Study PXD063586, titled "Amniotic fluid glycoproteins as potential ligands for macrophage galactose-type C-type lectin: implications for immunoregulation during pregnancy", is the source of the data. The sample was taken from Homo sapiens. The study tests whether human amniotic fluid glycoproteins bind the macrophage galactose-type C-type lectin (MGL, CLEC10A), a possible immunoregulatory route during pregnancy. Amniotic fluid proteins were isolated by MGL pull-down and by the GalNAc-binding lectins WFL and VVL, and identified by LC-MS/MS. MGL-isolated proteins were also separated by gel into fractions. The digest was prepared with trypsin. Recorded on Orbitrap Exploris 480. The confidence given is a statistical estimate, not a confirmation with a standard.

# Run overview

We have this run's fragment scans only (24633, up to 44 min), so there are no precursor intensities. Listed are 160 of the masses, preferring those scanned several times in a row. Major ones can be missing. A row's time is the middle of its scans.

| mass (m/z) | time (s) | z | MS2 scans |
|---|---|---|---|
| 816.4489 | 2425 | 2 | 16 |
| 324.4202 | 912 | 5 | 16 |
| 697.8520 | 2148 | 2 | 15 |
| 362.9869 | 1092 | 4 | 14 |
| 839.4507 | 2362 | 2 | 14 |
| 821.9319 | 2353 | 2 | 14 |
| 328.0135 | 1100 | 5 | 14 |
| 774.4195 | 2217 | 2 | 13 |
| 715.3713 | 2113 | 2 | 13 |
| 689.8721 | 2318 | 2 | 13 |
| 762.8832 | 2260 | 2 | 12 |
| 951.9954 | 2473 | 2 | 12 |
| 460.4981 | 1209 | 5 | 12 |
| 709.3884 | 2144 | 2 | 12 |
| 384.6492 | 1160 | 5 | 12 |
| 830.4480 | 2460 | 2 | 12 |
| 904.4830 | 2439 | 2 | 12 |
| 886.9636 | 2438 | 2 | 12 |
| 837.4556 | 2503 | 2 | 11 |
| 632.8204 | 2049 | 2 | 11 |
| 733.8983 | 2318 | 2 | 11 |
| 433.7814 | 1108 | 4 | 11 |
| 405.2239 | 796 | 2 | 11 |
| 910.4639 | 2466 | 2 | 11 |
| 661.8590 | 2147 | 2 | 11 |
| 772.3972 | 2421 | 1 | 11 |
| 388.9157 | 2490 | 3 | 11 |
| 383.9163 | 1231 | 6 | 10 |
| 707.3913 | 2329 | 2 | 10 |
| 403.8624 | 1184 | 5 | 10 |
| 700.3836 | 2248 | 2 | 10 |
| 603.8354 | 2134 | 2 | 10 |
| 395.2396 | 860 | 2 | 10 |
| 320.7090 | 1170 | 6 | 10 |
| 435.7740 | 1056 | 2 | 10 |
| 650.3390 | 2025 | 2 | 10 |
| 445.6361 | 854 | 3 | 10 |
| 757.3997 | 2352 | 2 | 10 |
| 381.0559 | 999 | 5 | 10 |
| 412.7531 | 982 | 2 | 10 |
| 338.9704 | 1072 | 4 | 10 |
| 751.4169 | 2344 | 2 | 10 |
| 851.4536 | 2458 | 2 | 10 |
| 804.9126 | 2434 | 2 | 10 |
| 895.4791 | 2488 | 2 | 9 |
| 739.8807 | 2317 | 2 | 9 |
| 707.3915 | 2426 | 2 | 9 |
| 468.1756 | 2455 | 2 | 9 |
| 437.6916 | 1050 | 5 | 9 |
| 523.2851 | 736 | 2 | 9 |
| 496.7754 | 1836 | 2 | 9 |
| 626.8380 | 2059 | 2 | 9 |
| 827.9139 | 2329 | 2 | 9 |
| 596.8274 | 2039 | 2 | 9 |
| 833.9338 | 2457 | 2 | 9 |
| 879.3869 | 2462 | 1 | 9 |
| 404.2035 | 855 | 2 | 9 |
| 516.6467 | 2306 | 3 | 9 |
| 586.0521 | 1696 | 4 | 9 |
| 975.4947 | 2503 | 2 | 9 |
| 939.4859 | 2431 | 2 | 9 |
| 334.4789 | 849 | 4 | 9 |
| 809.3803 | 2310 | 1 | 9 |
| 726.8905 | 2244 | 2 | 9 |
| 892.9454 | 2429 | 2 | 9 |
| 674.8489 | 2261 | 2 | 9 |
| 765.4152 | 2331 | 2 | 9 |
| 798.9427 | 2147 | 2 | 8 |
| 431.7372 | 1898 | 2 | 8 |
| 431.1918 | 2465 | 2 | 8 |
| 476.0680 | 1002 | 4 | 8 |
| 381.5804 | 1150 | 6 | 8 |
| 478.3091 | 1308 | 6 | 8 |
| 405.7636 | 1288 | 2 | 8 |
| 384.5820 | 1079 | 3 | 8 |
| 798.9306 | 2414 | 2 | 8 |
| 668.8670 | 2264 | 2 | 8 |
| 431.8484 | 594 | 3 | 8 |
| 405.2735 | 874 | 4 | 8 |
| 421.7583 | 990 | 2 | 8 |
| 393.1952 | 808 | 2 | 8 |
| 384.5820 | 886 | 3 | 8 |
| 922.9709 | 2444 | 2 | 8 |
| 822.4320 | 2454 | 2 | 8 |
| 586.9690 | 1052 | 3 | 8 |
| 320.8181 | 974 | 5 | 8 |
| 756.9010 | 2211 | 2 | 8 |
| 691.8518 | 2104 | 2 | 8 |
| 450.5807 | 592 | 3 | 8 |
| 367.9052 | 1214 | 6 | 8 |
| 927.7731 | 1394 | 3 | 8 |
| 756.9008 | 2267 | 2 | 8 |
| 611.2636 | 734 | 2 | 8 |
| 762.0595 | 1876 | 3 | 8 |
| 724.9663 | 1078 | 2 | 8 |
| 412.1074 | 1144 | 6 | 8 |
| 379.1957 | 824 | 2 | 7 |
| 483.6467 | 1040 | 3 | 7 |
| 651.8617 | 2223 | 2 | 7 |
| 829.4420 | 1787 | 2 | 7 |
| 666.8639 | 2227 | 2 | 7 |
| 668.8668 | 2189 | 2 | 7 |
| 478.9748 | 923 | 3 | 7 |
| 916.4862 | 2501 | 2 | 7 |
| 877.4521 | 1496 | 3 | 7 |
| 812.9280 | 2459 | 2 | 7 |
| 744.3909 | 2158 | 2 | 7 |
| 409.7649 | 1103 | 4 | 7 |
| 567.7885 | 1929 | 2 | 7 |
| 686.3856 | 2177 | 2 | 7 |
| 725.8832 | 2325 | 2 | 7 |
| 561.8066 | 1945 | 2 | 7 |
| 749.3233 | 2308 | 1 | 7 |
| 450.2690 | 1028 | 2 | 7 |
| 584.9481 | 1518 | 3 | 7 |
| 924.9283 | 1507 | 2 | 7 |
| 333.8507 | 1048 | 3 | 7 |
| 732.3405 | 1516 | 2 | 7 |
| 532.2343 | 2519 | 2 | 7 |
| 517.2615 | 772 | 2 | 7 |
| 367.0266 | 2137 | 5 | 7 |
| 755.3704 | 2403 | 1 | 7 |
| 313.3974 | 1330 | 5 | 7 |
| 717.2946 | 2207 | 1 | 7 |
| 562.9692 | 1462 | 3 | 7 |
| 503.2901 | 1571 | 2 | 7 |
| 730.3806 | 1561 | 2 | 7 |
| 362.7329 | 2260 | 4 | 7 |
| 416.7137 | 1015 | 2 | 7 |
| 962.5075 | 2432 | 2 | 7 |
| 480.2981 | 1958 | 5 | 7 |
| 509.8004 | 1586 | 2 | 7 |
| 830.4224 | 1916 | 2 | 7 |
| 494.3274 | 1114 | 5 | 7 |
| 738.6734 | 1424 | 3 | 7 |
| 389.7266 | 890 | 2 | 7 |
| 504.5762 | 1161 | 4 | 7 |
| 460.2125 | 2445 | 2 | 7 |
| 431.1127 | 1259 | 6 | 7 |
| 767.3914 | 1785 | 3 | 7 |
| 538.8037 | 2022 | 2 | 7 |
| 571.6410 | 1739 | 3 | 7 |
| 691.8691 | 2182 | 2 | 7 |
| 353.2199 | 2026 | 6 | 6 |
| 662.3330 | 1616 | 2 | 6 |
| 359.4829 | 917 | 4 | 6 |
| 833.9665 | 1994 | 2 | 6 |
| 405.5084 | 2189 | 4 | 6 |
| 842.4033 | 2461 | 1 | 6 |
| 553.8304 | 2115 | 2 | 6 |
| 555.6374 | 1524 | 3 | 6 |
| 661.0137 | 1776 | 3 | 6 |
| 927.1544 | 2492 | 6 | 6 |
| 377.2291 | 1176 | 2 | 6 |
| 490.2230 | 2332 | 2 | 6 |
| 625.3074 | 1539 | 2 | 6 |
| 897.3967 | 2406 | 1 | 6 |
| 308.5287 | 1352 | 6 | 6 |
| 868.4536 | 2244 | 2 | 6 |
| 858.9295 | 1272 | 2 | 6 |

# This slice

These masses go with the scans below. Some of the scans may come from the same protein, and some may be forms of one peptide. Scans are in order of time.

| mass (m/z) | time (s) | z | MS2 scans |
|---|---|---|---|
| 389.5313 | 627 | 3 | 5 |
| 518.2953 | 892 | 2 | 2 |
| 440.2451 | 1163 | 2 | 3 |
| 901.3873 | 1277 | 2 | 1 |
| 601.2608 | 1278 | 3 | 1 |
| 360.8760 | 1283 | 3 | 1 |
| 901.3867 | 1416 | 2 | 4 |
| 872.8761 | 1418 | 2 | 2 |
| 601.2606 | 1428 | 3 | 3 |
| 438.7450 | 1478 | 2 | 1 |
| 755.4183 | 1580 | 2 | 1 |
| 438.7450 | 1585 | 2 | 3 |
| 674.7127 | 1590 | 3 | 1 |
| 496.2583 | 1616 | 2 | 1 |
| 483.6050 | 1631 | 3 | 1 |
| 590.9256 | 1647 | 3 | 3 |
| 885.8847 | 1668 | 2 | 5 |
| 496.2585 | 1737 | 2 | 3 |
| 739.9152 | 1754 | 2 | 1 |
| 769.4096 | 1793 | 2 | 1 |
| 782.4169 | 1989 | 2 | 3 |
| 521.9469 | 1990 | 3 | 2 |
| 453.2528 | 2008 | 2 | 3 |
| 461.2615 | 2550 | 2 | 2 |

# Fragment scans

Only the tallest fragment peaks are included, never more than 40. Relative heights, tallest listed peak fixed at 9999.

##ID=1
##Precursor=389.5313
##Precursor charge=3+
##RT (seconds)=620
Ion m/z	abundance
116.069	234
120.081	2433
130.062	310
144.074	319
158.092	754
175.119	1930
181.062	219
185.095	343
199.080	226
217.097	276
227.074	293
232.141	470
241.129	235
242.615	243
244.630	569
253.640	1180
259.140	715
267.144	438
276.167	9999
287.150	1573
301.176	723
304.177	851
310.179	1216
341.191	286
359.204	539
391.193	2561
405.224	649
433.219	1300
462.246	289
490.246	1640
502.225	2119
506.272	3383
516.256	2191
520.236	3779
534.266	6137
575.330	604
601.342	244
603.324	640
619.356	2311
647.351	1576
Top candidate: FRETLEDTR (confidence 99%)
Identified fragments: 175.119 y1; 276.167 y2; 391.193 y3; 520.236 y4; 304.177 b2; 433.219 b3; 534.266 b4; 647.351 b5; 158.092 y1-NH3; 259.140 y2-NH3; 502.225 y4-H2O; 287.150 b2-NH3; 516.256 b4-H2O; 405.224 a3; 506.272 a4; 619.356 a5; 120.081 imm F

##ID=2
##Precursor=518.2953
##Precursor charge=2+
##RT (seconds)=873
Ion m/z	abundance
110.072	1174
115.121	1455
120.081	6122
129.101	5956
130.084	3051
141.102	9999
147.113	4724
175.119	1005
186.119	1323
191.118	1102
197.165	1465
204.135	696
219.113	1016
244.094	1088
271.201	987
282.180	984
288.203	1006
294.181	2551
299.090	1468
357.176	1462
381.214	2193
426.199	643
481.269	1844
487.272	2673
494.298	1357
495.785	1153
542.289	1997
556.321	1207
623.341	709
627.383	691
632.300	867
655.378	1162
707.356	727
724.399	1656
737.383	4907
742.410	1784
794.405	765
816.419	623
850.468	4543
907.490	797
Top candidate: K(+57.02)LNELSFK (confidence 35%); or (+57.02)-KLNELSFK (confidence 35%); or other (confidence 30%)
These differ only in where the modification sits.
Identified fragments under the best match: 147.113 y1; 294.181 y2; 381.214 y3; 494.298 y4; 623.341 y5; 737.383 y6; 850.468 y7; 542.289 b4; 655.378 b5; 742.410 b6; 129.101 y1-H2O; 130.084 y1-NH3; 282.180 b2-NH3; 724.399 b6-H2O; 627.383 a5; 244.094 internal NE; 357.176 internal LNE; 120.081 imm F

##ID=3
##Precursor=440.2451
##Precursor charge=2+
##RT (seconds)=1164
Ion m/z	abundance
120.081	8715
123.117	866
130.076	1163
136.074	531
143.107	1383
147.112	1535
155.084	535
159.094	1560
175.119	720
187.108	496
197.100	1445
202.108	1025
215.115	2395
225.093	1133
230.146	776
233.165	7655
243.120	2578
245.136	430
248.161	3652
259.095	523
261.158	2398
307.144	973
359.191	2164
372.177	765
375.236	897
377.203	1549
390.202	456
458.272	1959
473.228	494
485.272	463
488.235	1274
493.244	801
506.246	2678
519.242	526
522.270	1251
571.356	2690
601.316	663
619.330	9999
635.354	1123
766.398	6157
Top candidate: LFLEETK (confidence 99%)
Identified fragments: 147.112 y1; 248.161 y2; 377.203 y3; 506.246 y4; 619.330 y5; 766.398 y6; 261.158 b2; 359.191 y3-H2O; 488.235 y4-H2O; 601.316 y5-H2O; 485.272 b4-H2O; 233.165 a2; 372.177 internal LEE; 390.202 internal FLE; 473.228 internal LEET; 519.242 internal FLEE; 120.081 imm F

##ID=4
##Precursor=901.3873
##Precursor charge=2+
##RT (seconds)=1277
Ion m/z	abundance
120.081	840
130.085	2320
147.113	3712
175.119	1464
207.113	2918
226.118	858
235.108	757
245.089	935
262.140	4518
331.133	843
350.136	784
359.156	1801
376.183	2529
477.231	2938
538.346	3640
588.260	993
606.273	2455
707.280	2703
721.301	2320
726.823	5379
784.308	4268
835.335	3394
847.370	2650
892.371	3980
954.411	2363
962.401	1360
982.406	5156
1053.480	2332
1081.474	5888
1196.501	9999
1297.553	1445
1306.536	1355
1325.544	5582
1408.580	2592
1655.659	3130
Top candidate: SFDYH(+57.02)QFVDETNDK (confidence 75%); or other (confidence 25%)
Identified fragments: 147.113 y1; 262.140 y2; 376.183 y3; 477.231 y4; 606.273 y5; 721.301 y6; 726.823 y11++; 235.108 b2; 350.136 b3; 707.280 b5; 835.335 b6; 982.406 b7; 1081.474 b8; 1196.501 b9; 1325.544 b10; 1655.659 b13; 130.085 y1-NH3; 359.156 y3-NH3; 588.260 y5-H2O; 1408.580 b11-H2O; 207.113 a2; 954.411 a7; 1053.480 a8; 1297.553 a10; 120.081 imm F

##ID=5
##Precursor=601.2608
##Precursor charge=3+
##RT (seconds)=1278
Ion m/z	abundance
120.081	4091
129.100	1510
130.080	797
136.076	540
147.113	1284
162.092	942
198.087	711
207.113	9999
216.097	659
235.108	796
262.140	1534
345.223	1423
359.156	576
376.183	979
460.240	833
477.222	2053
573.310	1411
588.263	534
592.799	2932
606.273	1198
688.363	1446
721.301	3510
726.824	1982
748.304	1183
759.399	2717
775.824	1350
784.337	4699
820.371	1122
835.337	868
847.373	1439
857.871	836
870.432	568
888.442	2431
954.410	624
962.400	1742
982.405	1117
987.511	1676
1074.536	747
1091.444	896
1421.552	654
Top candidate: SFDYH(+57.02)QFVDETNDK (confidence 70%); or other (confidence 30%)
Identified fragments: 147.113 y1; 262.140 y2; 376.183 y3; 606.273 y5; 721.301 y6; 820.371 y7; 726.824 y11++; 784.337 y12++; 857.871 y13++; 235.108 b2; 835.337 b6; 982.405 b7; 359.156 y3-NH3; 588.263 y5-H2O; 775.824 y12-NH3++; 207.113 a2; 954.410 a7; 198.087 internal TN-H2O; 216.097 internal TN; 120.081 imm F; 136.076 imm Y

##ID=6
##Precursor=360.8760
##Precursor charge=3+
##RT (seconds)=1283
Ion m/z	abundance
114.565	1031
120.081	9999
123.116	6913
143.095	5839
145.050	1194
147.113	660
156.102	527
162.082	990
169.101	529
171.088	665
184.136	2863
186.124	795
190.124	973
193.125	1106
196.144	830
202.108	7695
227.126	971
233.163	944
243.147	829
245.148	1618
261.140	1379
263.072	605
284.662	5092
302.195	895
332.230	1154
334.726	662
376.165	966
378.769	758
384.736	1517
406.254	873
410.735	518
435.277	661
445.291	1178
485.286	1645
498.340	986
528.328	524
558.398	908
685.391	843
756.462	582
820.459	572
Top candidate: FLDM(+15.99)LIK(+57.02)K (confidence 50%); or other (confidence 50%)
Identified fragments: 147.113 y1; 332.230 y2; 558.398 y4; 820.459 y6; 410.735 y6++; 756.462 y6-CH4SO; 243.147 b2-H2O; 685.391 b6-CH4SO; 233.163 a2; 120.081 imm F

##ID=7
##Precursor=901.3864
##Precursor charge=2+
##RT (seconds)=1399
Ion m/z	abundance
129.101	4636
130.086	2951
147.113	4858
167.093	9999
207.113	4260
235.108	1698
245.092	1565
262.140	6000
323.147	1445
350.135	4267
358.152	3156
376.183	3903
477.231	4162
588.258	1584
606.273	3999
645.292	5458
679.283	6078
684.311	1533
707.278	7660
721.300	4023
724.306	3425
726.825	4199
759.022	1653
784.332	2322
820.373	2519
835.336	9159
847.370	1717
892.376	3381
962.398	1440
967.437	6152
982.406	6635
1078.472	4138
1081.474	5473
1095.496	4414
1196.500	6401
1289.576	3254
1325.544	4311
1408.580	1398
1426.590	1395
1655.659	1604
Top candidate: SFDYH(+57.02)QFVDETNDK (confidence 90%)
Identified fragments: 147.113 y1; 262.140 y2; 376.183 y3; 477.231 y4; 606.273 y5; 721.300 y6; 820.373 y7; 967.437 y8; 1095.496 y9; 1289.576 y10; 645.292 y10++; 726.825 y11++; 784.332 y12++; 235.108 b2; 350.135 b3; 707.278 b5; 835.336 b6; 982.406 b7; 1081.474 b8; 1196.500 b9; 1325.544 b10; 1426.590 b11; 1655.659 b13; 129.101 y1-H2O; 130.086 y1-NH3; 588.258 y5-H2O; 1078.472 y9-NH3; 1408.580 b11-H2O; 207.113 a2; 679.283 a5; 892.376 precursor-H2O++; 323.147 internal H(+57.02)Q; 358.152 internal YH(+57.02)

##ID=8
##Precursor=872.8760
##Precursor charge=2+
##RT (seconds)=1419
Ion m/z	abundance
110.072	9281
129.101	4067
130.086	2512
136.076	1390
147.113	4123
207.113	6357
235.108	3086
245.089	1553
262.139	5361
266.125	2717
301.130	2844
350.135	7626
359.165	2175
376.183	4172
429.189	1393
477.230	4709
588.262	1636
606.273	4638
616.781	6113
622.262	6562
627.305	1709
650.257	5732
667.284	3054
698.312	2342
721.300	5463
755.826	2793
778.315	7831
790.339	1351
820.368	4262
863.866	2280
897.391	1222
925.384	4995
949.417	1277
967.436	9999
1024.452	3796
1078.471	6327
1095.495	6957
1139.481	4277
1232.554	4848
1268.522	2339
Relative to scan 7, the neutral mass is about 57.02 Da lighter. Recurring here: that scan's y2, y3, y4, y5, y6, y7, y8 and y9. Shifted by that mass: scan 7's b5 to 650.257, b6 to 778.315, b7 to 925.384, b8 to 1024.452, b9 to 1139.481.
Top candidate: SFDYHQFVDETNDK (confidence 99%)
Identified fragments: 147.113 y1; 262.139 y2; 376.183 y3; 477.230 y4; 606.273 y5; 721.300 y6; 820.368 y7; 967.436 y8; 1095.495 y9; 1232.554 y10; 616.781 y10++; 698.312 y11++; 755.826 y12++; 235.108 b2; 350.135 b3; 650.257 b5; 778.315 b6; 925.384 b7; 1024.452 b8; 1139.481 b9; 1268.522 b10; 129.101 y1-H2O; 130.086 y1-NH3; 588.262 y5-H2O; 949.417 y8-H2O; 1078.471 y9-NH3; 207.113 a2; 622.262 a5; 897.391 a7; 863.866 precursor-H2O++; 266.125 internal HQ; 301.130 internal YH; 429.189 internal YHQ; 110.072 imm H; 136.076 imm Y

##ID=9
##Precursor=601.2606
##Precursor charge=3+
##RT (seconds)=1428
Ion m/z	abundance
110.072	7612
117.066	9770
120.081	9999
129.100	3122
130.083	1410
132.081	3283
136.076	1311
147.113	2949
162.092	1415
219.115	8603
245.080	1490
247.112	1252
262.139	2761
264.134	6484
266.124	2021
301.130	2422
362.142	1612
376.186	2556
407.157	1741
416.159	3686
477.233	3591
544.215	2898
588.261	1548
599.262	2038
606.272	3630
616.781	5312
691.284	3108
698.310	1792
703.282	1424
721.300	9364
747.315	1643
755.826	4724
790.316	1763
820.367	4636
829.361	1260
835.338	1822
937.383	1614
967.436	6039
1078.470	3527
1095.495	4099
The same neutral mass as scan 7, at another charge and at about the same time. A modification may sit on another residue here, which would move the fragments between the two sites. Recurring here: that scan's y2, y3, y4, y5, y6, y7, y8 and y9.
Top candidate: (+57.02)-SFDYHQFVDETNDK (confidence 85%); or other (confidence 15%)
Identified fragments: 147.113 y1; 262.139 y2; 376.186 y3; 477.233 y4; 606.272 y5; 721.300 y6; 820.367 y7; 967.436 y8; 1095.495 y9; 616.781 y10++; 698.310 y11++; 755.826 y12++; 829.361 y13++; 407.157 b3; 835.338 b6; 588.261 y5-H2O; 703.282 y6-H2O; 1078.470 y9-NH3; 747.315 y12-NH3++; 117.066 a1; 264.134 a2; 266.124 internal HQ; 301.130 internal YH; 416.159 internal DYH; 544.215 internal DYHQ; 110.072 imm H; 120.081 imm F; 136.076 imm Y

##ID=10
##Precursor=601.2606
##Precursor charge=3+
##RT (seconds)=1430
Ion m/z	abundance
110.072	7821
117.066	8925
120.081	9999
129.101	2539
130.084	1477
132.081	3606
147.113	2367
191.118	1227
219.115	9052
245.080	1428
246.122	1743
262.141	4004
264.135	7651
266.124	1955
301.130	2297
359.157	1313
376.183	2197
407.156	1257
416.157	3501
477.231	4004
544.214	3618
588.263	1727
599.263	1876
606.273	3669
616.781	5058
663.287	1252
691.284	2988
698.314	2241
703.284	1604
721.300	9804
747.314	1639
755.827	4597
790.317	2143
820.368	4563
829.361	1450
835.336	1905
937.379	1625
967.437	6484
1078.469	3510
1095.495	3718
The same precursor as scan 9 and at about the same time. Recurring here: that scan's y6, y7, y8, y9, y10++, y11++, y12++ and y13++.
Top candidate: (+57.02)-SFDYHQFVDETNDK (confidence 85%); or other (confidence 15%)
Identified fragments: 147.113 y1; 262.141 y2; 376.183 y3; 477.231 y4; 606.273 y5; 721.300 y6; 820.368 y7; 967.437 y8; 1095.495 y9; 616.781 y10++; 698.314 y11++; 755.827 y12++; 829.361 y13++; 407.156 b3; 835.336 b6; 129.101 y1-H2O; 130.084 y1-NH3; 359.157 y3-NH3; 588.263 y5-H2O; 703.284 y6-H2O; 1078.469 y9-NH3; 747.314 y12-NH3++; 117.066 a1; 264.135 a2; 266.124 internal HQ; 301.130 internal YH; 416.157 internal DYH; 544.214 internal DYHQ; 110.072 imm H; 120.081 imm F

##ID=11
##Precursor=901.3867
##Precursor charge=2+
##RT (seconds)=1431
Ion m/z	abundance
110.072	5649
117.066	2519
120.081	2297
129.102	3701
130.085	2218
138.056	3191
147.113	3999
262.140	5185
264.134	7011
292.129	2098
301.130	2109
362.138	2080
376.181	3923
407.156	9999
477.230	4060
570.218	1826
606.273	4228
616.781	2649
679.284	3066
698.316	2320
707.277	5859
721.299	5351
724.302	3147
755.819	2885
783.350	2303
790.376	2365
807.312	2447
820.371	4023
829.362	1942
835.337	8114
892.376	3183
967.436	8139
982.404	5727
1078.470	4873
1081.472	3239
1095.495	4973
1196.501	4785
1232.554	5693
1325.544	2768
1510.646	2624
Same precursor as scan 7. A modification may sit on another residue here, which would move the fragments between the two sites. The peaks in common include scan 7's y2, y3, y4, y5, y6, y7, y8 and y9.
Top candidate: (+57.02)-SFDYHQFVDETNDK (confidence 85%); or other (confidence 15%)
Identified fragments: 147.113 y1; 262.140 y2; 376.181 y3; 477.230 y4; 606.273 y5; 721.299 y6; 820.371 y7; 967.436 y8; 1095.495 y9; 1232.554 y10; 616.781 y10++; 698.316 y11++; 1510.646 y12; 755.819 y12++; 829.362 y13++; 292.129 b2; 407.156 b3; 570.218 b4; 707.277 b5; 835.337 b6; 982.404 b7; 1081.472 b8; 1196.501 b9; 1325.544 b10; 129.102 y1-H2O; 130.085 y1-NH3; 1078.470 y9-NH3; 117.066 a1; 264.134 a2; 679.284 a5; 892.376 precursor-H2O++; 301.130 internal YH; 110.072 imm H; 120.081 imm F

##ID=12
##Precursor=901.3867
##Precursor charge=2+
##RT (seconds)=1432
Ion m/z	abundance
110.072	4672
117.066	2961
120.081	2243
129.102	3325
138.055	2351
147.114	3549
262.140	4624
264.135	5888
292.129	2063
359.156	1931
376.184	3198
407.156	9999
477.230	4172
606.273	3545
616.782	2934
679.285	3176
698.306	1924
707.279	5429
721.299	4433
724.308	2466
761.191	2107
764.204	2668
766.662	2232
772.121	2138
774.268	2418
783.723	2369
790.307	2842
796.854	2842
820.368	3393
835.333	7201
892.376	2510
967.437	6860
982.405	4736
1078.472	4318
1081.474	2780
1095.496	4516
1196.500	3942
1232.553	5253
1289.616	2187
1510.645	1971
The same precursor as scan 11 and at about the same time. The peaks in common include scan 11's y6, y7, y8, y9, y10, y10++, y11++ and y12.
Top candidate: (+57.02)-SFDYHQFVDETNDK (confidence 70%); or other (confidence 30%)
Identified fragments: 147.114 y1; 262.140 y2; 376.184 y3; 477.230 y4; 606.273 y5; 721.299 y6; 820.368 y7; 967.437 y8; 1095.496 y9; 1232.553 y10; 616.782 y10++; 698.306 y11++; 1510.645 y12; 292.129 b2; 407.156 b3; 707.279 b5; 835.333 b6; 982.405 b7; 1081.474 b8; 1196.500 b9; 129.102 y1-H2O; 359.156 y3-NH3; 1078.472 y9-NH3; 117.066 a1; 264.135 a2; 679.285 a5; 892.376 precursor-H2O++; 110.072 imm H; 120.081 imm F

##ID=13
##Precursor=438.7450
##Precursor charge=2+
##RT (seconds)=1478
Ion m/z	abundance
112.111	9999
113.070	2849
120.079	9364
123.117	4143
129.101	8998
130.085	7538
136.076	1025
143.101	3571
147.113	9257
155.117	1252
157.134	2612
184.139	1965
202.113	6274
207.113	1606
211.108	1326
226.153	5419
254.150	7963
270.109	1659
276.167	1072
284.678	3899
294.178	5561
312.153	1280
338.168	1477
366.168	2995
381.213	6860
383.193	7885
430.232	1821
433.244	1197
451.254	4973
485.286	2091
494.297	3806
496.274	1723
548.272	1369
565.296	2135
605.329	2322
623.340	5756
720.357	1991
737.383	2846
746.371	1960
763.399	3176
Top candidate: (+26.02)-LNELSFK (confidence 85%); or other (confidence 15%)
Identified fragments: 147.113 y1; 294.178 y2; 381.213 y3; 494.297 y4; 623.340 y5; 737.383 y6; 254.150 b2; 383.193 b3; 496.274 b4; 129.101 y1-H2O; 130.085 y1-NH3; 605.329 y5-H2O; 720.357 y6-NH3; 366.168 b3-NH3; 565.296 b5-H2O; 112.111 a1; 226.153 a2; 430.232 precursor-NH3++; 120.079 imm F

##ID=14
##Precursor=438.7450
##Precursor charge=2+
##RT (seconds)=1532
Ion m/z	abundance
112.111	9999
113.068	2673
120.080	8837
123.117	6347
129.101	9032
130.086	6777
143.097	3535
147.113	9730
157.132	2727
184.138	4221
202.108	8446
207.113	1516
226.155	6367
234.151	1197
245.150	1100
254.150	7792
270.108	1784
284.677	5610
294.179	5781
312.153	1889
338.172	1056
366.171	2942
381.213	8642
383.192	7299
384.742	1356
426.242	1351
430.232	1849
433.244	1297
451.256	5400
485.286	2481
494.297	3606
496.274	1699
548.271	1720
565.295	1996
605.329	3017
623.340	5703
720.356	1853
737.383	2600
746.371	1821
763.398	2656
Same precursor as scan 13. Recurring here: scan 13's b3, b4, y1, y2, y3, y4, y5 and y6.
Top candidate: (+26.02)-LNELSFK (confidence 85%); or other (confidence 15%)
Identified fragments: 147.113 y1; 294.179 y2; 381.213 y3; 494.297 y4; 623.340 y5; 737.383 y6; 254.150 b2; 383.192 b3; 496.274 b4; 129.101 y1-H2O; 130.086 y1-NH3; 605.329 y5-H2O; 720.356 y6-NH3; 565.295 b5-H2O; 112.111 a1; 226.155 a2; 430.232 precursor-NH3++; 120.080 imm F

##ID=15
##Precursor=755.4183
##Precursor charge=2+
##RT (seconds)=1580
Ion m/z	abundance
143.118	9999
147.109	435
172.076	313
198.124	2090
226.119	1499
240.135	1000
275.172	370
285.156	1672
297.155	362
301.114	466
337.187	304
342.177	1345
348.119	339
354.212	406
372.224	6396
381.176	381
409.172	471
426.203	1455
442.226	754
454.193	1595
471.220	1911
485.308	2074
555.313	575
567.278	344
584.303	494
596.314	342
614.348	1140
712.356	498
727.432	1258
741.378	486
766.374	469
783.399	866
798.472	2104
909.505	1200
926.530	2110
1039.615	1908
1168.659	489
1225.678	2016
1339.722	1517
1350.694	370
Top candidate: (+57.02)-LNGEIQALELPQK (confidence 80%); or other (confidence 20%)
Identified fragments: 275.172 y2; 372.224 y3; 485.308 y4; 614.348 y5; 727.432 y6; 798.472 y7; 926.530 y8; 1039.615 y9; 1168.659 y10; 1225.678 y11; 1339.722 y12; 285.156 b2; 342.177 b3; 471.220 b4; 584.303 b5; 712.356 b6; 783.399 b7; 354.212 y3-H2O; 909.505 y8-NH3; 454.193 b4-NH3; 567.278 b5-NH3; 766.374 b7-NH3; 143.118 a1; 198.124 internal PQ-CO; 226.119 internal PQ; 301.114 internal NGE; 442.226 internal EIQA

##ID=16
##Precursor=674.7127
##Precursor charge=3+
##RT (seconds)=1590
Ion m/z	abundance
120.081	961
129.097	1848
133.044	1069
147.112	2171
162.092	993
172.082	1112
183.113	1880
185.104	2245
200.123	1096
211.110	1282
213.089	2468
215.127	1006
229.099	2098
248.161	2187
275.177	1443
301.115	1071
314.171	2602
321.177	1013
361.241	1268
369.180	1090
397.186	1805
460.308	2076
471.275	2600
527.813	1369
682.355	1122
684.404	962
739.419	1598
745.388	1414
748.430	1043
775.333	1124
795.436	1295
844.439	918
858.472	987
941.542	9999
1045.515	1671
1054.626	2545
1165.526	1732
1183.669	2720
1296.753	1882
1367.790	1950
Top candidate: LNGEIQALELPQK(+57.02)AEALK (confidence 30%); or LNGEIQALELPQKAE(+57.02)ALK (confidence 10%); or other (confidence 60%)
These differ only in where the modification sits.
Identified fragments under the best match: 147.112 y1; 941.542 y8; 471.275 y8++; 1054.626 y9; 527.813 y9++; 1183.669 y10; 1296.753 y11; 1367.790 y12; 684.404 y12++; 748.430 y13++; 739.419 y13-H2O++; 211.110 b2-NH3; 301.115 internal NGE; 314.171 internal ALE; 682.355 internal PQK(+57.02)AEA

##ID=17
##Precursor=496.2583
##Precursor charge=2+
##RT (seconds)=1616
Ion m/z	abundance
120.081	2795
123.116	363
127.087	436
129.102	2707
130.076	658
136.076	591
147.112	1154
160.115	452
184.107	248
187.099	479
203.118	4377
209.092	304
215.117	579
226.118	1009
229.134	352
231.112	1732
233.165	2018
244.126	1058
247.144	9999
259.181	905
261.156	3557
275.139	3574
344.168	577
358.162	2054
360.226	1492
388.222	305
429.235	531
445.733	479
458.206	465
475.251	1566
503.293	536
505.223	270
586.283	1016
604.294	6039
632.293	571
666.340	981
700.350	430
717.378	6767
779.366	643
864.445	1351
Top candidate: (+26.02)-TFIEDVNK (confidence 80%); or other (confidence 20%)
Identified fragments: 147.112 y1; 261.156 y2; 360.226 y3; 475.251 y4; 604.294 y5; 717.378 y6; 864.445 y7; 275.139 b2; 388.222 b3; 632.293 b5; 129.102 y1-H2O; 244.126 y2-NH3; 586.283 y5-H2O; 700.350 y6-NH3; 247.144 a2; 358.162 internal IED; 120.081 imm F

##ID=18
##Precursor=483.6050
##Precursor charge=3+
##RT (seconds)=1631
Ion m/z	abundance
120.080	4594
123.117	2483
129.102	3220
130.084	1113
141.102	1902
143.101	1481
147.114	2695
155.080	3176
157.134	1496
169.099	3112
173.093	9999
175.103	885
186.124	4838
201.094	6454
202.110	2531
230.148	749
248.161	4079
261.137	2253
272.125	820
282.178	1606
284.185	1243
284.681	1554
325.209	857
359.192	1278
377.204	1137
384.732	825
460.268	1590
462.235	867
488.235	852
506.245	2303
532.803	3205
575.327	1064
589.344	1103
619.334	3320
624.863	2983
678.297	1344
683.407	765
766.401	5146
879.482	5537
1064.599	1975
Relative to scan 3, this peptide measures about 569.32 Da heavier. The peaks in common include that scan's y1, y2, y3, y4, y5 and y6.
Top candidate: AEALK(+57.02)LFLEETK (confidence 90%)
Identified fragments: 147.114 y1; 248.161 y2; 377.204 y3; 506.245 y4; 619.334 y5; 766.401 y6; 879.482 y7; 1064.599 y8; 532.803 y8++; 589.344 y9++; 624.863 y10++; 272.125 b3; 683.407 b6; 129.102 y1-H2O; 130.084 y1-NH3; 230.148 y2-H2O; 359.192 y3-H2O; 488.235 y4-H2O; 173.093 a2; 120.080 imm F

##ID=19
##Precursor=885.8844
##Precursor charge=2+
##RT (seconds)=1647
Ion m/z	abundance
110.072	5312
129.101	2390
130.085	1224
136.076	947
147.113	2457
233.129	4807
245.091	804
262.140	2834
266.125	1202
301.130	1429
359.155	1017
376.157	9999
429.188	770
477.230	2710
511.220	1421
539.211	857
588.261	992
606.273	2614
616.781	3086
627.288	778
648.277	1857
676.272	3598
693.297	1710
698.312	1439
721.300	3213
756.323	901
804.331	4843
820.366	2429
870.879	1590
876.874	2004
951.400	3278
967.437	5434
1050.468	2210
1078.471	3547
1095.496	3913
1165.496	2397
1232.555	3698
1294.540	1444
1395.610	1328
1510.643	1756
Relative to scan 8, this peptide measures about 26.02 Da heavier. Recurring here: scan 8's y5, y6, y7, y8, y9, y10, y10++ and y11++. Moved by the same mass: that scan's b5 to 676.272, b6 to 804.331, b7 to 951.400, b8 to 1050.468, b9 to 1165.496.
Top candidate: (+26.02)-SFDYHQFVDETNDK (confidence 90%)
Identified fragments: 147.113 y1; 262.140 y2; 477.230 y4; 606.273 y5; 721.300 y6; 820.366 y7; 967.437 y8; 1095.496 y9; 1232.555 y10; 616.781 y10++; 698.312 y11++; 1510.643 y12; 539.211 b4; 676.272 b5; 804.331 b6; 951.400 b7; 1050.468 b8; 1165.496 b9; 1294.540 b10; 129.101 y1-H2O; 130.085 y1-NH3; 359.155 y3-NH3; 588.261 y5-H2O; 1078.471 y9-NH3; 233.129 a2; 511.220 a4; 648.277 a5; 876.874 precursor-H2O++; 266.125 internal HQ; 301.130 internal YH; 429.188 internal YHQ; 110.072 imm H; 136.076 imm Y

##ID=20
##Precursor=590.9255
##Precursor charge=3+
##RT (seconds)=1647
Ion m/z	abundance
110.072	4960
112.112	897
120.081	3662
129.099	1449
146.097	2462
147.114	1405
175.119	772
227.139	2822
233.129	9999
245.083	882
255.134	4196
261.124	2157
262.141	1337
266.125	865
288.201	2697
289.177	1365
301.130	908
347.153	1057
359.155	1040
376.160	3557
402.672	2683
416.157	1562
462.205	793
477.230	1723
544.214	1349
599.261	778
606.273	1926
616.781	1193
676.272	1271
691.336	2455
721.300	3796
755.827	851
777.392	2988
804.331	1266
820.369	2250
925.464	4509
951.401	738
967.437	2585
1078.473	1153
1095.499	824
Same neutral mass as scan 19, at another charge and at about the same time. Shared peaks include that scan's y2, y4, y5, y6, y7, y8, y9 and y10++.
Top candidate: (+26.02)-SFDYHQFVDETNDK (confidence 80%); or other (confidence 20%)
Identified fragments: 147.114 y1; 262.141 y2; 477.230 y4; 606.273 y5; 721.300 y6; 820.369 y7; 967.437 y8; 1095.499 y9; 616.781 y10++; 755.827 y12++; 261.124 b2; 676.272 b5; 804.331 b6; 402.672 b6++; 951.401 b7; 359.155 y3-NH3; 1078.473 y9-NH3; 233.129 a2; 266.125 internal HQ; 301.130 internal YH; 416.157 internal DYH; 544.214 internal DYHQ; 110.072 imm H; 120.081 imm F

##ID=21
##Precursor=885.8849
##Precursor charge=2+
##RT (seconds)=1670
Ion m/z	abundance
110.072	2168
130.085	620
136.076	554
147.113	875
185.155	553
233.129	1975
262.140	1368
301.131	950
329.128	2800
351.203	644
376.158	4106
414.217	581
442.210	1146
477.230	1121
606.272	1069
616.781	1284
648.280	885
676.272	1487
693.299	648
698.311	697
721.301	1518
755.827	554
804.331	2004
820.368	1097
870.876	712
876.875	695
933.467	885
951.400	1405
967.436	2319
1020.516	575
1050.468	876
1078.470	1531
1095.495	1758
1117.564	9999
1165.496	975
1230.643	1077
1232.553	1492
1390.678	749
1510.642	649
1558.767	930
The same precursor as scan 19 and at about the same time. Recurring here: that scan's y6, y7, y8, y9, y10, y10++, y11++ and y12.
Top candidate: (+26.02)-SFDYHQFVDETNDK (confidence 85%); or other (confidence 15%)
Identified fragments: 147.113 y1; 262.140 y2; 477.230 y4; 606.272 y5; 721.301 y6; 820.368 y7; 967.436 y8; 1095.495 y9; 1232.553 y10; 616.781 y10++; 698.311 y11++; 1510.642 y12; 755.827 y12++; 676.272 b5; 804.331 b6; 951.400 b7; 1050.468 b8; 1165.496 b9; 130.085 y1-NH3; 1078.470 y9-NH3; 233.129 a2; 648.280 a5; 876.875 precursor-H2O++; 301.131 internal YH; 110.072 imm H; 136.076 imm Y

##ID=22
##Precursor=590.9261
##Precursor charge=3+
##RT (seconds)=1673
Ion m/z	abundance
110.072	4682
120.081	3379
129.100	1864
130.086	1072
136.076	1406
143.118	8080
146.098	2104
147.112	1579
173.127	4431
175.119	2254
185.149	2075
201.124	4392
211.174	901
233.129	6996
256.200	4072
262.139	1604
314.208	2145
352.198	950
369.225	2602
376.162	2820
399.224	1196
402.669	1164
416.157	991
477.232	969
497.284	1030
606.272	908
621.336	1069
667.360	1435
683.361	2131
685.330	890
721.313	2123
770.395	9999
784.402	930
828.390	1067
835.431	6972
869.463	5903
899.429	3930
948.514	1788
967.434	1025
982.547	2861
Top candidate: (+26.02)-SFDYHQFVDETNDK (confidence 40%); or other (confidence 60%)
Identified fragments: 147.112 y1; 262.139 y2; 477.232 y4; 606.272 y5; 967.434 y8; 402.669 b6++; 130.086 y1-NH3; 233.129 a2; 416.157 internal DYH; 110.072 imm H; 120.081 imm F; 136.076 imm Y

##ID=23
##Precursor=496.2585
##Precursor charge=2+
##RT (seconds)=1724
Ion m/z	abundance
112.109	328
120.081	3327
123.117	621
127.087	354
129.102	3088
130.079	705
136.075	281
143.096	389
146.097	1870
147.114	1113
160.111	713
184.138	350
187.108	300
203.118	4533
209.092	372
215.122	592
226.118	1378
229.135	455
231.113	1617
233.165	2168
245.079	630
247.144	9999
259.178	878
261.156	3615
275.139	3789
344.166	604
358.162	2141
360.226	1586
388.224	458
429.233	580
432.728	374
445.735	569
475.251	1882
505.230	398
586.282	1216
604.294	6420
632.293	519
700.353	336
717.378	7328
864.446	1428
Top candidate: (+26.02)-TFIEDVNK (confidence 80%); or other (confidence 20%)
Identified fragments: 147.114 y1; 261.156 y2; 360.226 y3; 475.251 y4; 604.294 y5; 717.378 y6; 864.446 y7; 432.728 y7++; 275.139 b2; 388.224 b3; 632.293 b5; 129.102 y1-H2O; 586.282 y5-H2O; 700.353 y6-NH3; 247.144 a2; 245.079 internal ED; 358.162 internal IED; 505.230 internal FIED; 120.081 imm F

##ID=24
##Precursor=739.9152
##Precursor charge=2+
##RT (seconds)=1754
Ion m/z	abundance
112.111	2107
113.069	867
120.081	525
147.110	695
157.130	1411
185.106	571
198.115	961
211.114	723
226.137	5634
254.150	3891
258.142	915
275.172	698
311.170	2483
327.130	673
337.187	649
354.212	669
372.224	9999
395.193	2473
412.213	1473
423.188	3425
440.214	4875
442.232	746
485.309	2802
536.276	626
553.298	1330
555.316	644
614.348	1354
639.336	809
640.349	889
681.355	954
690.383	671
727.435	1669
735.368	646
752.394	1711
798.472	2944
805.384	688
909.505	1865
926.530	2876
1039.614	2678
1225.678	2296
Top candidate: (+26.02)-LNGEIQALELPQK (confidence 85%); or other (confidence 15%)
Identified fragments: 275.172 y2; 372.224 y3; 485.309 y4; 614.348 y5; 727.435 y6; 798.472 y7; 926.530 y8; 1039.614 y9; 1225.678 y11; 254.150 b2; 311.170 b3; 440.214 b4; 553.298 b5; 681.355 b6; 752.394 b7; 258.142 y2-NH3; 354.212 y3-H2O; 909.505 y8-NH3; 423.188 b4-NH3; 536.276 b5-NH3; 735.368 b7-NH3; 112.111 a1; 442.232 internal EIQA

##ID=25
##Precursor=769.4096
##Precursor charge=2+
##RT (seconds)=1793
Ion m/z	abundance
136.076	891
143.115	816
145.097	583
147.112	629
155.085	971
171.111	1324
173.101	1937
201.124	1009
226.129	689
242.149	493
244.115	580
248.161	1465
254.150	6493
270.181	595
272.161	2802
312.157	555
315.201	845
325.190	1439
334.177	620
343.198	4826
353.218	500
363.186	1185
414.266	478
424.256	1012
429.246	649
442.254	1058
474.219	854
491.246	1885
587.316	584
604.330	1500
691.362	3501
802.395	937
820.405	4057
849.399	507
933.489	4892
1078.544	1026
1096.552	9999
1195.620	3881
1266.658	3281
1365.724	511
Top candidate: ATVAVYLESLQDTK (confidence 99%)
Identified fragments: 147.112 y1; 248.161 y2; 363.186 y3; 491.246 y4; 604.330 y5; 691.362 y6; 820.405 y7; 933.489 y8; 1096.552 y9; 1195.620 y10; 1266.658 y11; 1365.724 y12; 272.161 b3; 343.198 b4; 474.219 y4-NH3; 802.395 y7-H2O; 1078.544 y9-H2O; 254.150 b3-H2O; 325.190 b4-H2O; 424.256 b5-H2O; 587.316 b6-H2O; 145.097 a2; 315.201 a4; 171.111 internal VA; 201.124 internal TV; 242.149 internal LQ; 270.181 internal VAV; 334.177 internal AVY; 136.076 imm Y

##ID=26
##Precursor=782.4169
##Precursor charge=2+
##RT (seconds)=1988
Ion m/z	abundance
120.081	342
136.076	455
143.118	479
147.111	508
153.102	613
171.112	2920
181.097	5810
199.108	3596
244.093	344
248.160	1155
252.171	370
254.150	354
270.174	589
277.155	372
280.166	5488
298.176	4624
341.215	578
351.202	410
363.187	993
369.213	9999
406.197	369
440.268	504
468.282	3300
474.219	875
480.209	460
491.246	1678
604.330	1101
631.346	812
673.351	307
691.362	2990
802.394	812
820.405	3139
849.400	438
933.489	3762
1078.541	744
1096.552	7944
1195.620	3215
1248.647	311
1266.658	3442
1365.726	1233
Compared with scan 25, this peptide measures about 26.01 Da heavier. The peaks in common include that scan's y5, y6, y7, y8, y9, y10, y11 and y12. Moved by the same mass: scan 25's b3 to 298.176, b4 to 369.213.
Top candidate: (+26.02)-ATVAVYLESLQDTK (confidence 85%); or other (confidence 15%)
Identified fragments: 147.111 y1; 248.160 y2; 363.187 y3; 491.246 y4; 604.330 y5; 691.362 y6; 820.405 y7; 933.489 y8; 1096.552 y9; 1195.620 y10; 1266.658 y11; 1365.726 y12; 199.108 b2; 298.176 b3; 369.213 b4; 468.282 b5; 631.346 b6; 474.219 y4-NH3; 673.351 y6-H2O; 802.394 y7-H2O; 1078.541 y9-H2O; 1248.647 y11-H2O; 181.097 b2-H2O; 280.166 b3-H2O; 351.202 b4-H2O; 171.112 a2; 341.215 a4; 244.093 internal QD; 277.155 internal YL; 406.197 internal YLE; 136.076 imm Y

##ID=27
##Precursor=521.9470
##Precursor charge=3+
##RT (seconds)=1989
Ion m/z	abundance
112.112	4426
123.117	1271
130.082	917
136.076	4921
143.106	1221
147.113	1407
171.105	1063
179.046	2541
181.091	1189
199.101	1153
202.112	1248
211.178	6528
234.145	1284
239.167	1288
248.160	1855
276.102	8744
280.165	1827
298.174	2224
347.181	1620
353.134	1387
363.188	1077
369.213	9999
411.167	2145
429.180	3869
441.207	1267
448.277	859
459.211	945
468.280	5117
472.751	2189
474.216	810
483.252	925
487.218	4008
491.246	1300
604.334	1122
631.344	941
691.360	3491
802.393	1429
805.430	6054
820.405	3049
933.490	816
Same neutral mass as scan 26, at another charge and at about the same time. Recurring here: scan 26's y1, y2, y3, y4, y5, y6, y7 and y8.
Top candidate: (+26.02)-ATVAVYLESLQDTK (confidence 90%)
Identified fragments: 147.113 y1; 248.160 y2; 363.188 y3; 491.246 y4; 604.334 y5; 691.360 y6; 820.405 y7; 933.490 y8; 298.174 b3; 369.213 b4; 468.280 b5; 631.344 b6; 474.216 y4-NH3; 802.393 y7-H2O; 280.165 b3-H2O; 136.076 imm Y

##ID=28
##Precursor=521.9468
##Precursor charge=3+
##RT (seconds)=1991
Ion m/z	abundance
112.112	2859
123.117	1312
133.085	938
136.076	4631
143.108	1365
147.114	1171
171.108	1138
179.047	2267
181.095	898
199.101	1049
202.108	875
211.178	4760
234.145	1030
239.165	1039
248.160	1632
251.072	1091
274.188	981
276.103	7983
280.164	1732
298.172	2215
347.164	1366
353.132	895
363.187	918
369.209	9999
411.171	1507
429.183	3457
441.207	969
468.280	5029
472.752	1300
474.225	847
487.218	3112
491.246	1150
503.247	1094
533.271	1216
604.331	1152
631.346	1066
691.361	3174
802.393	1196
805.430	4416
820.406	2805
The same precursor as scan 27 and at about the same time. Recurring here: that scan's b6, y1, y2, y3, y4, y5, y6 and y7.
Top candidate: (+26.02)-ATVAVYLESLQDTK (confidence 90%)
Identified fragments: 147.114 y1; 248.160 y2; 363.187 y3; 491.246 y4; 604.331 y5; 691.361 y6; 820.406 y7; 298.172 b3; 369.209 b4; 468.280 b5; 631.346 b6; 474.225 y4-NH3; 802.393 y7-H2O; 181.095 b2-H2O; 280.164 b3-H2O; 136.076 imm Y

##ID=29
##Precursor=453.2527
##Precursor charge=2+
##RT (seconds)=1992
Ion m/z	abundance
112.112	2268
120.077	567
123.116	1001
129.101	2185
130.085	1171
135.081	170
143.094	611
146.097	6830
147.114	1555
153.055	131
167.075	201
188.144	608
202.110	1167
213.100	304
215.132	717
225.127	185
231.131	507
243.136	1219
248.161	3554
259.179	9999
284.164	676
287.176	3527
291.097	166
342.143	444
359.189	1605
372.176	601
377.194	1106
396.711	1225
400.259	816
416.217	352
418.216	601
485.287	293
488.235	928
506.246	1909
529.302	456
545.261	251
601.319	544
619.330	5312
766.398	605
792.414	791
Relative to scan 3, the neutral mass is about 26.02 Da heavier. The peaks in common include that scan's y1, y2, y4, y5 and y6. Shifted by that mass: scan 3's b2 to 287.176.
Top candidate: (+26.02)-LFLEETK (confidence 75%); or other (confidence 25%)
Identified fragments: 147.114 y1; 248.161 y2; 506.246 y4; 619.330 y5; 766.398 y6; 287.176 b2; 400.259 b3; 529.302 b4; 129.101 y1-H2O; 130.085 y1-NH3; 231.131 y2-NH3; 359.189 y3-H2O; 488.235 y4-H2O; 601.319 y5-H2O; 112.112 a1; 259.179 a2; 243.136 internal LE; 372.176 internal LEE

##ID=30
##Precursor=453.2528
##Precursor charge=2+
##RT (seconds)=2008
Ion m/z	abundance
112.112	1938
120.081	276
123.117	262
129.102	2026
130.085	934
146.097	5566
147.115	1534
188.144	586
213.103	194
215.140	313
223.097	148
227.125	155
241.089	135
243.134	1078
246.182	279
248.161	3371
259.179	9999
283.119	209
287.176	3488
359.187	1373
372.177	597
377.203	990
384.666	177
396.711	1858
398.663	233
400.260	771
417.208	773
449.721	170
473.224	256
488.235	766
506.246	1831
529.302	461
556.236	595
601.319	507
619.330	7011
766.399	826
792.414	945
Relative to scan 3, this peptide measures about 26.02 Da heavier. The peaks in common include scan 3's y1, y2, y3, y4, y5 and y6. Shifted by that mass: scan 3's b2 to 287.176.
Top candidate: (+26.02)-LFLEETK (confidence 80%); or other (confidence 20%)
Identified fragments: 147.115 y1; 248.161 y2; 377.203 y3; 506.246 y4; 619.330 y5; 766.399 y6; 287.176 b2; 400.260 b3; 529.302 b4; 129.102 y1-H2O; 130.085 y1-NH3; 488.235 y4-H2O; 601.319 y5-H2O; 112.112 a1; 259.179 a2; 215.140 internal LE-CO; 243.134 internal LE; 372.177 internal LEE; 473.224 internal LEET; 120.081 imm F

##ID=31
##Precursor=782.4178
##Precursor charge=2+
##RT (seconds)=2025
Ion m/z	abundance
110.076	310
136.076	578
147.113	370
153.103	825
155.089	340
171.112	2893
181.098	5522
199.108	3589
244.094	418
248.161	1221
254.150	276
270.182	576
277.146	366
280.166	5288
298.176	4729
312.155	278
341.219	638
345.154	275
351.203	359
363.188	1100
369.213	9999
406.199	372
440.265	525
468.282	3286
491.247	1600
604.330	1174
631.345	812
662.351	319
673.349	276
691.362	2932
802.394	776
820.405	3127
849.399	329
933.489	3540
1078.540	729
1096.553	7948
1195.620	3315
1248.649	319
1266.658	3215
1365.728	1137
The same precursor as scan 26. The peaks in common include scan 26's y5, y6, y7, y8, y9, y10, y11 and y12.
Top candidate: (+26.02)-ATVAVYLESLQDTK (confidence 90%)
Identified fragments: 147.113 y1; 248.161 y2; 363.188 y3; 491.247 y4; 604.330 y5; 691.362 y6; 820.405 y7; 933.489 y8; 1096.553 y9; 1195.620 y10; 1266.658 y11; 1365.728 y12; 199.108 b2; 298.176 b3; 369.213 b4; 468.282 b5; 631.345 b6; 673.349 y6-H2O; 802.394 y7-H2O; 1078.540 y9-H2O; 1248.649 y11-H2O; 181.098 b2-H2O; 280.166 b3-H2O; 351.203 b4-H2O; 171.112 a2; 270.182 a3; 341.219 a4; 244.094 internal QD; 406.199 internal YLE; 136.076 imm Y

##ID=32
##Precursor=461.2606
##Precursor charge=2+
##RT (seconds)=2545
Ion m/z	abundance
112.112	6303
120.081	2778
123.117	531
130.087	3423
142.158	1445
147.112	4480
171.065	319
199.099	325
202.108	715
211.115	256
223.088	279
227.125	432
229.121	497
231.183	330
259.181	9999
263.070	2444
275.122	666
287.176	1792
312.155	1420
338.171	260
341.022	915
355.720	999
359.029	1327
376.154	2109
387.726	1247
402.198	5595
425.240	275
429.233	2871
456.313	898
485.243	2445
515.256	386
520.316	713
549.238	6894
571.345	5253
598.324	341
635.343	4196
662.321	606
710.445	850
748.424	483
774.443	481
Top candidate: (+26.02)-FLDM(+15.99)LIK (confidence 85%); or other (confidence 15%)
Identified fragments: 147.112 y1; 520.316 y4; 635.343 y5; 748.424 y6; 287.176 b2; 402.198 b3; 549.238 b4; 662.321 b5; 130.087 y1-NH3; 571.345 y5-CH4SO; 485.243 b4-CH4SO; 598.324 b5-CH4SO; 259.181 a2; 263.070 internal DM(+15.99); 376.154 internal LDM(+15.99); 120.081 imm F

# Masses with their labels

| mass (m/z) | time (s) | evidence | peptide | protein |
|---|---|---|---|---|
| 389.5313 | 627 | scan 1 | FRETLEDTR | APOB |
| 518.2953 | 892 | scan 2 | K(+57.02)LNELSFK (only a guess) | APOB, if the peptide is right |
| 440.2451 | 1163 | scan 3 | LFLEETK | APOB |
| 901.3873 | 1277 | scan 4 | SFDYH(+57.02)QFVDETNDK (uncertain) | APOB, if the peptide is right |
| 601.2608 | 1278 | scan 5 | SFDYH(+57.02)QFVDETNDK (uncertain) | APOB, if the peptide is right |
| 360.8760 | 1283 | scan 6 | FLDM(+15.99)LIK(+57.02)K (only a guess) | APOB, if the peptide is right |
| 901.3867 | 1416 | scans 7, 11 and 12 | SFDYH(+57.02)QFVDETNDK | APOB |
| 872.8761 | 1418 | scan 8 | SFDYHQFVDETNDK | APOB |
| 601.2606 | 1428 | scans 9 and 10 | (+57.02)-SFDYHQFVDETNDK | APOB |
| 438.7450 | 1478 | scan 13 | (+26.02)-LNELSFK | APOB (or a close relative) |
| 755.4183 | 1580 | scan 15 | (+57.02)-LNGEIQALELPQK (uncertain) | APOB, if the peptide is right |
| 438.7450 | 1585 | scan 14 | (+26.02)-LNELSFK | APOB (or a close relative) |
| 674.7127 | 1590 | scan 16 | LNGEIQALELPQK(+57.02)AEALK (only a guess) | APOB, if the peptide is right |
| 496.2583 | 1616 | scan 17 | (+26.02)-TFIEDVNK (uncertain) | APOB, if the peptide is right |
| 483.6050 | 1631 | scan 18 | AEALK(+57.02)LFLEETK | APOB |
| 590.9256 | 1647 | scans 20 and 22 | (+26.02)-SFDYHQFVDETNDK (uncertain) | APOB, if the peptide is right |
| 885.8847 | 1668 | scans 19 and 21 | (+26.02)-SFDYHQFVDETNDK | APOB |
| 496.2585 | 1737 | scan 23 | (+26.02)-TFIEDVNK (uncertain) | APOB, if the peptide is right |
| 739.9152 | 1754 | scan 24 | (+26.02)-LNGEIQALELPQK | APOB |
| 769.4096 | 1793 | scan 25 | ATVAVYLESLQDTK | APOB |
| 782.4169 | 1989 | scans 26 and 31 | (+26.02)-ATVAVYLESLQDTK | APOB |
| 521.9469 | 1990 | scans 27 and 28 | (+26.02)-ATVAVYLESLQDTK | APOB |
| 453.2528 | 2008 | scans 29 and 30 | (+26.02)-LFLEETK (uncertain) | APOB, if the peptide is right |
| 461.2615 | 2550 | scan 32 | (+26.02)-FLDM(+15.99)LIK | APOB |

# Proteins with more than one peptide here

- Scans 1, 3, 7, 8, 9, 10, 11, 13, 14, 18, 19, 21, 24, 25, 26, 27, 28, 31 and 32: 8 peptides of Apolipoprotein B-100 (APOB, P04114). These scans cover residues 2404-2410, 2419-2425, 2429-2442, 2450-2488 and 2512-2520 of its 4563 residues. 1 of the peptides could also come from a close relative. Scans 2, 4, 5, 6, 12, 15, 16, 17, 20, 22, 23, 29 and 30 may belong here too.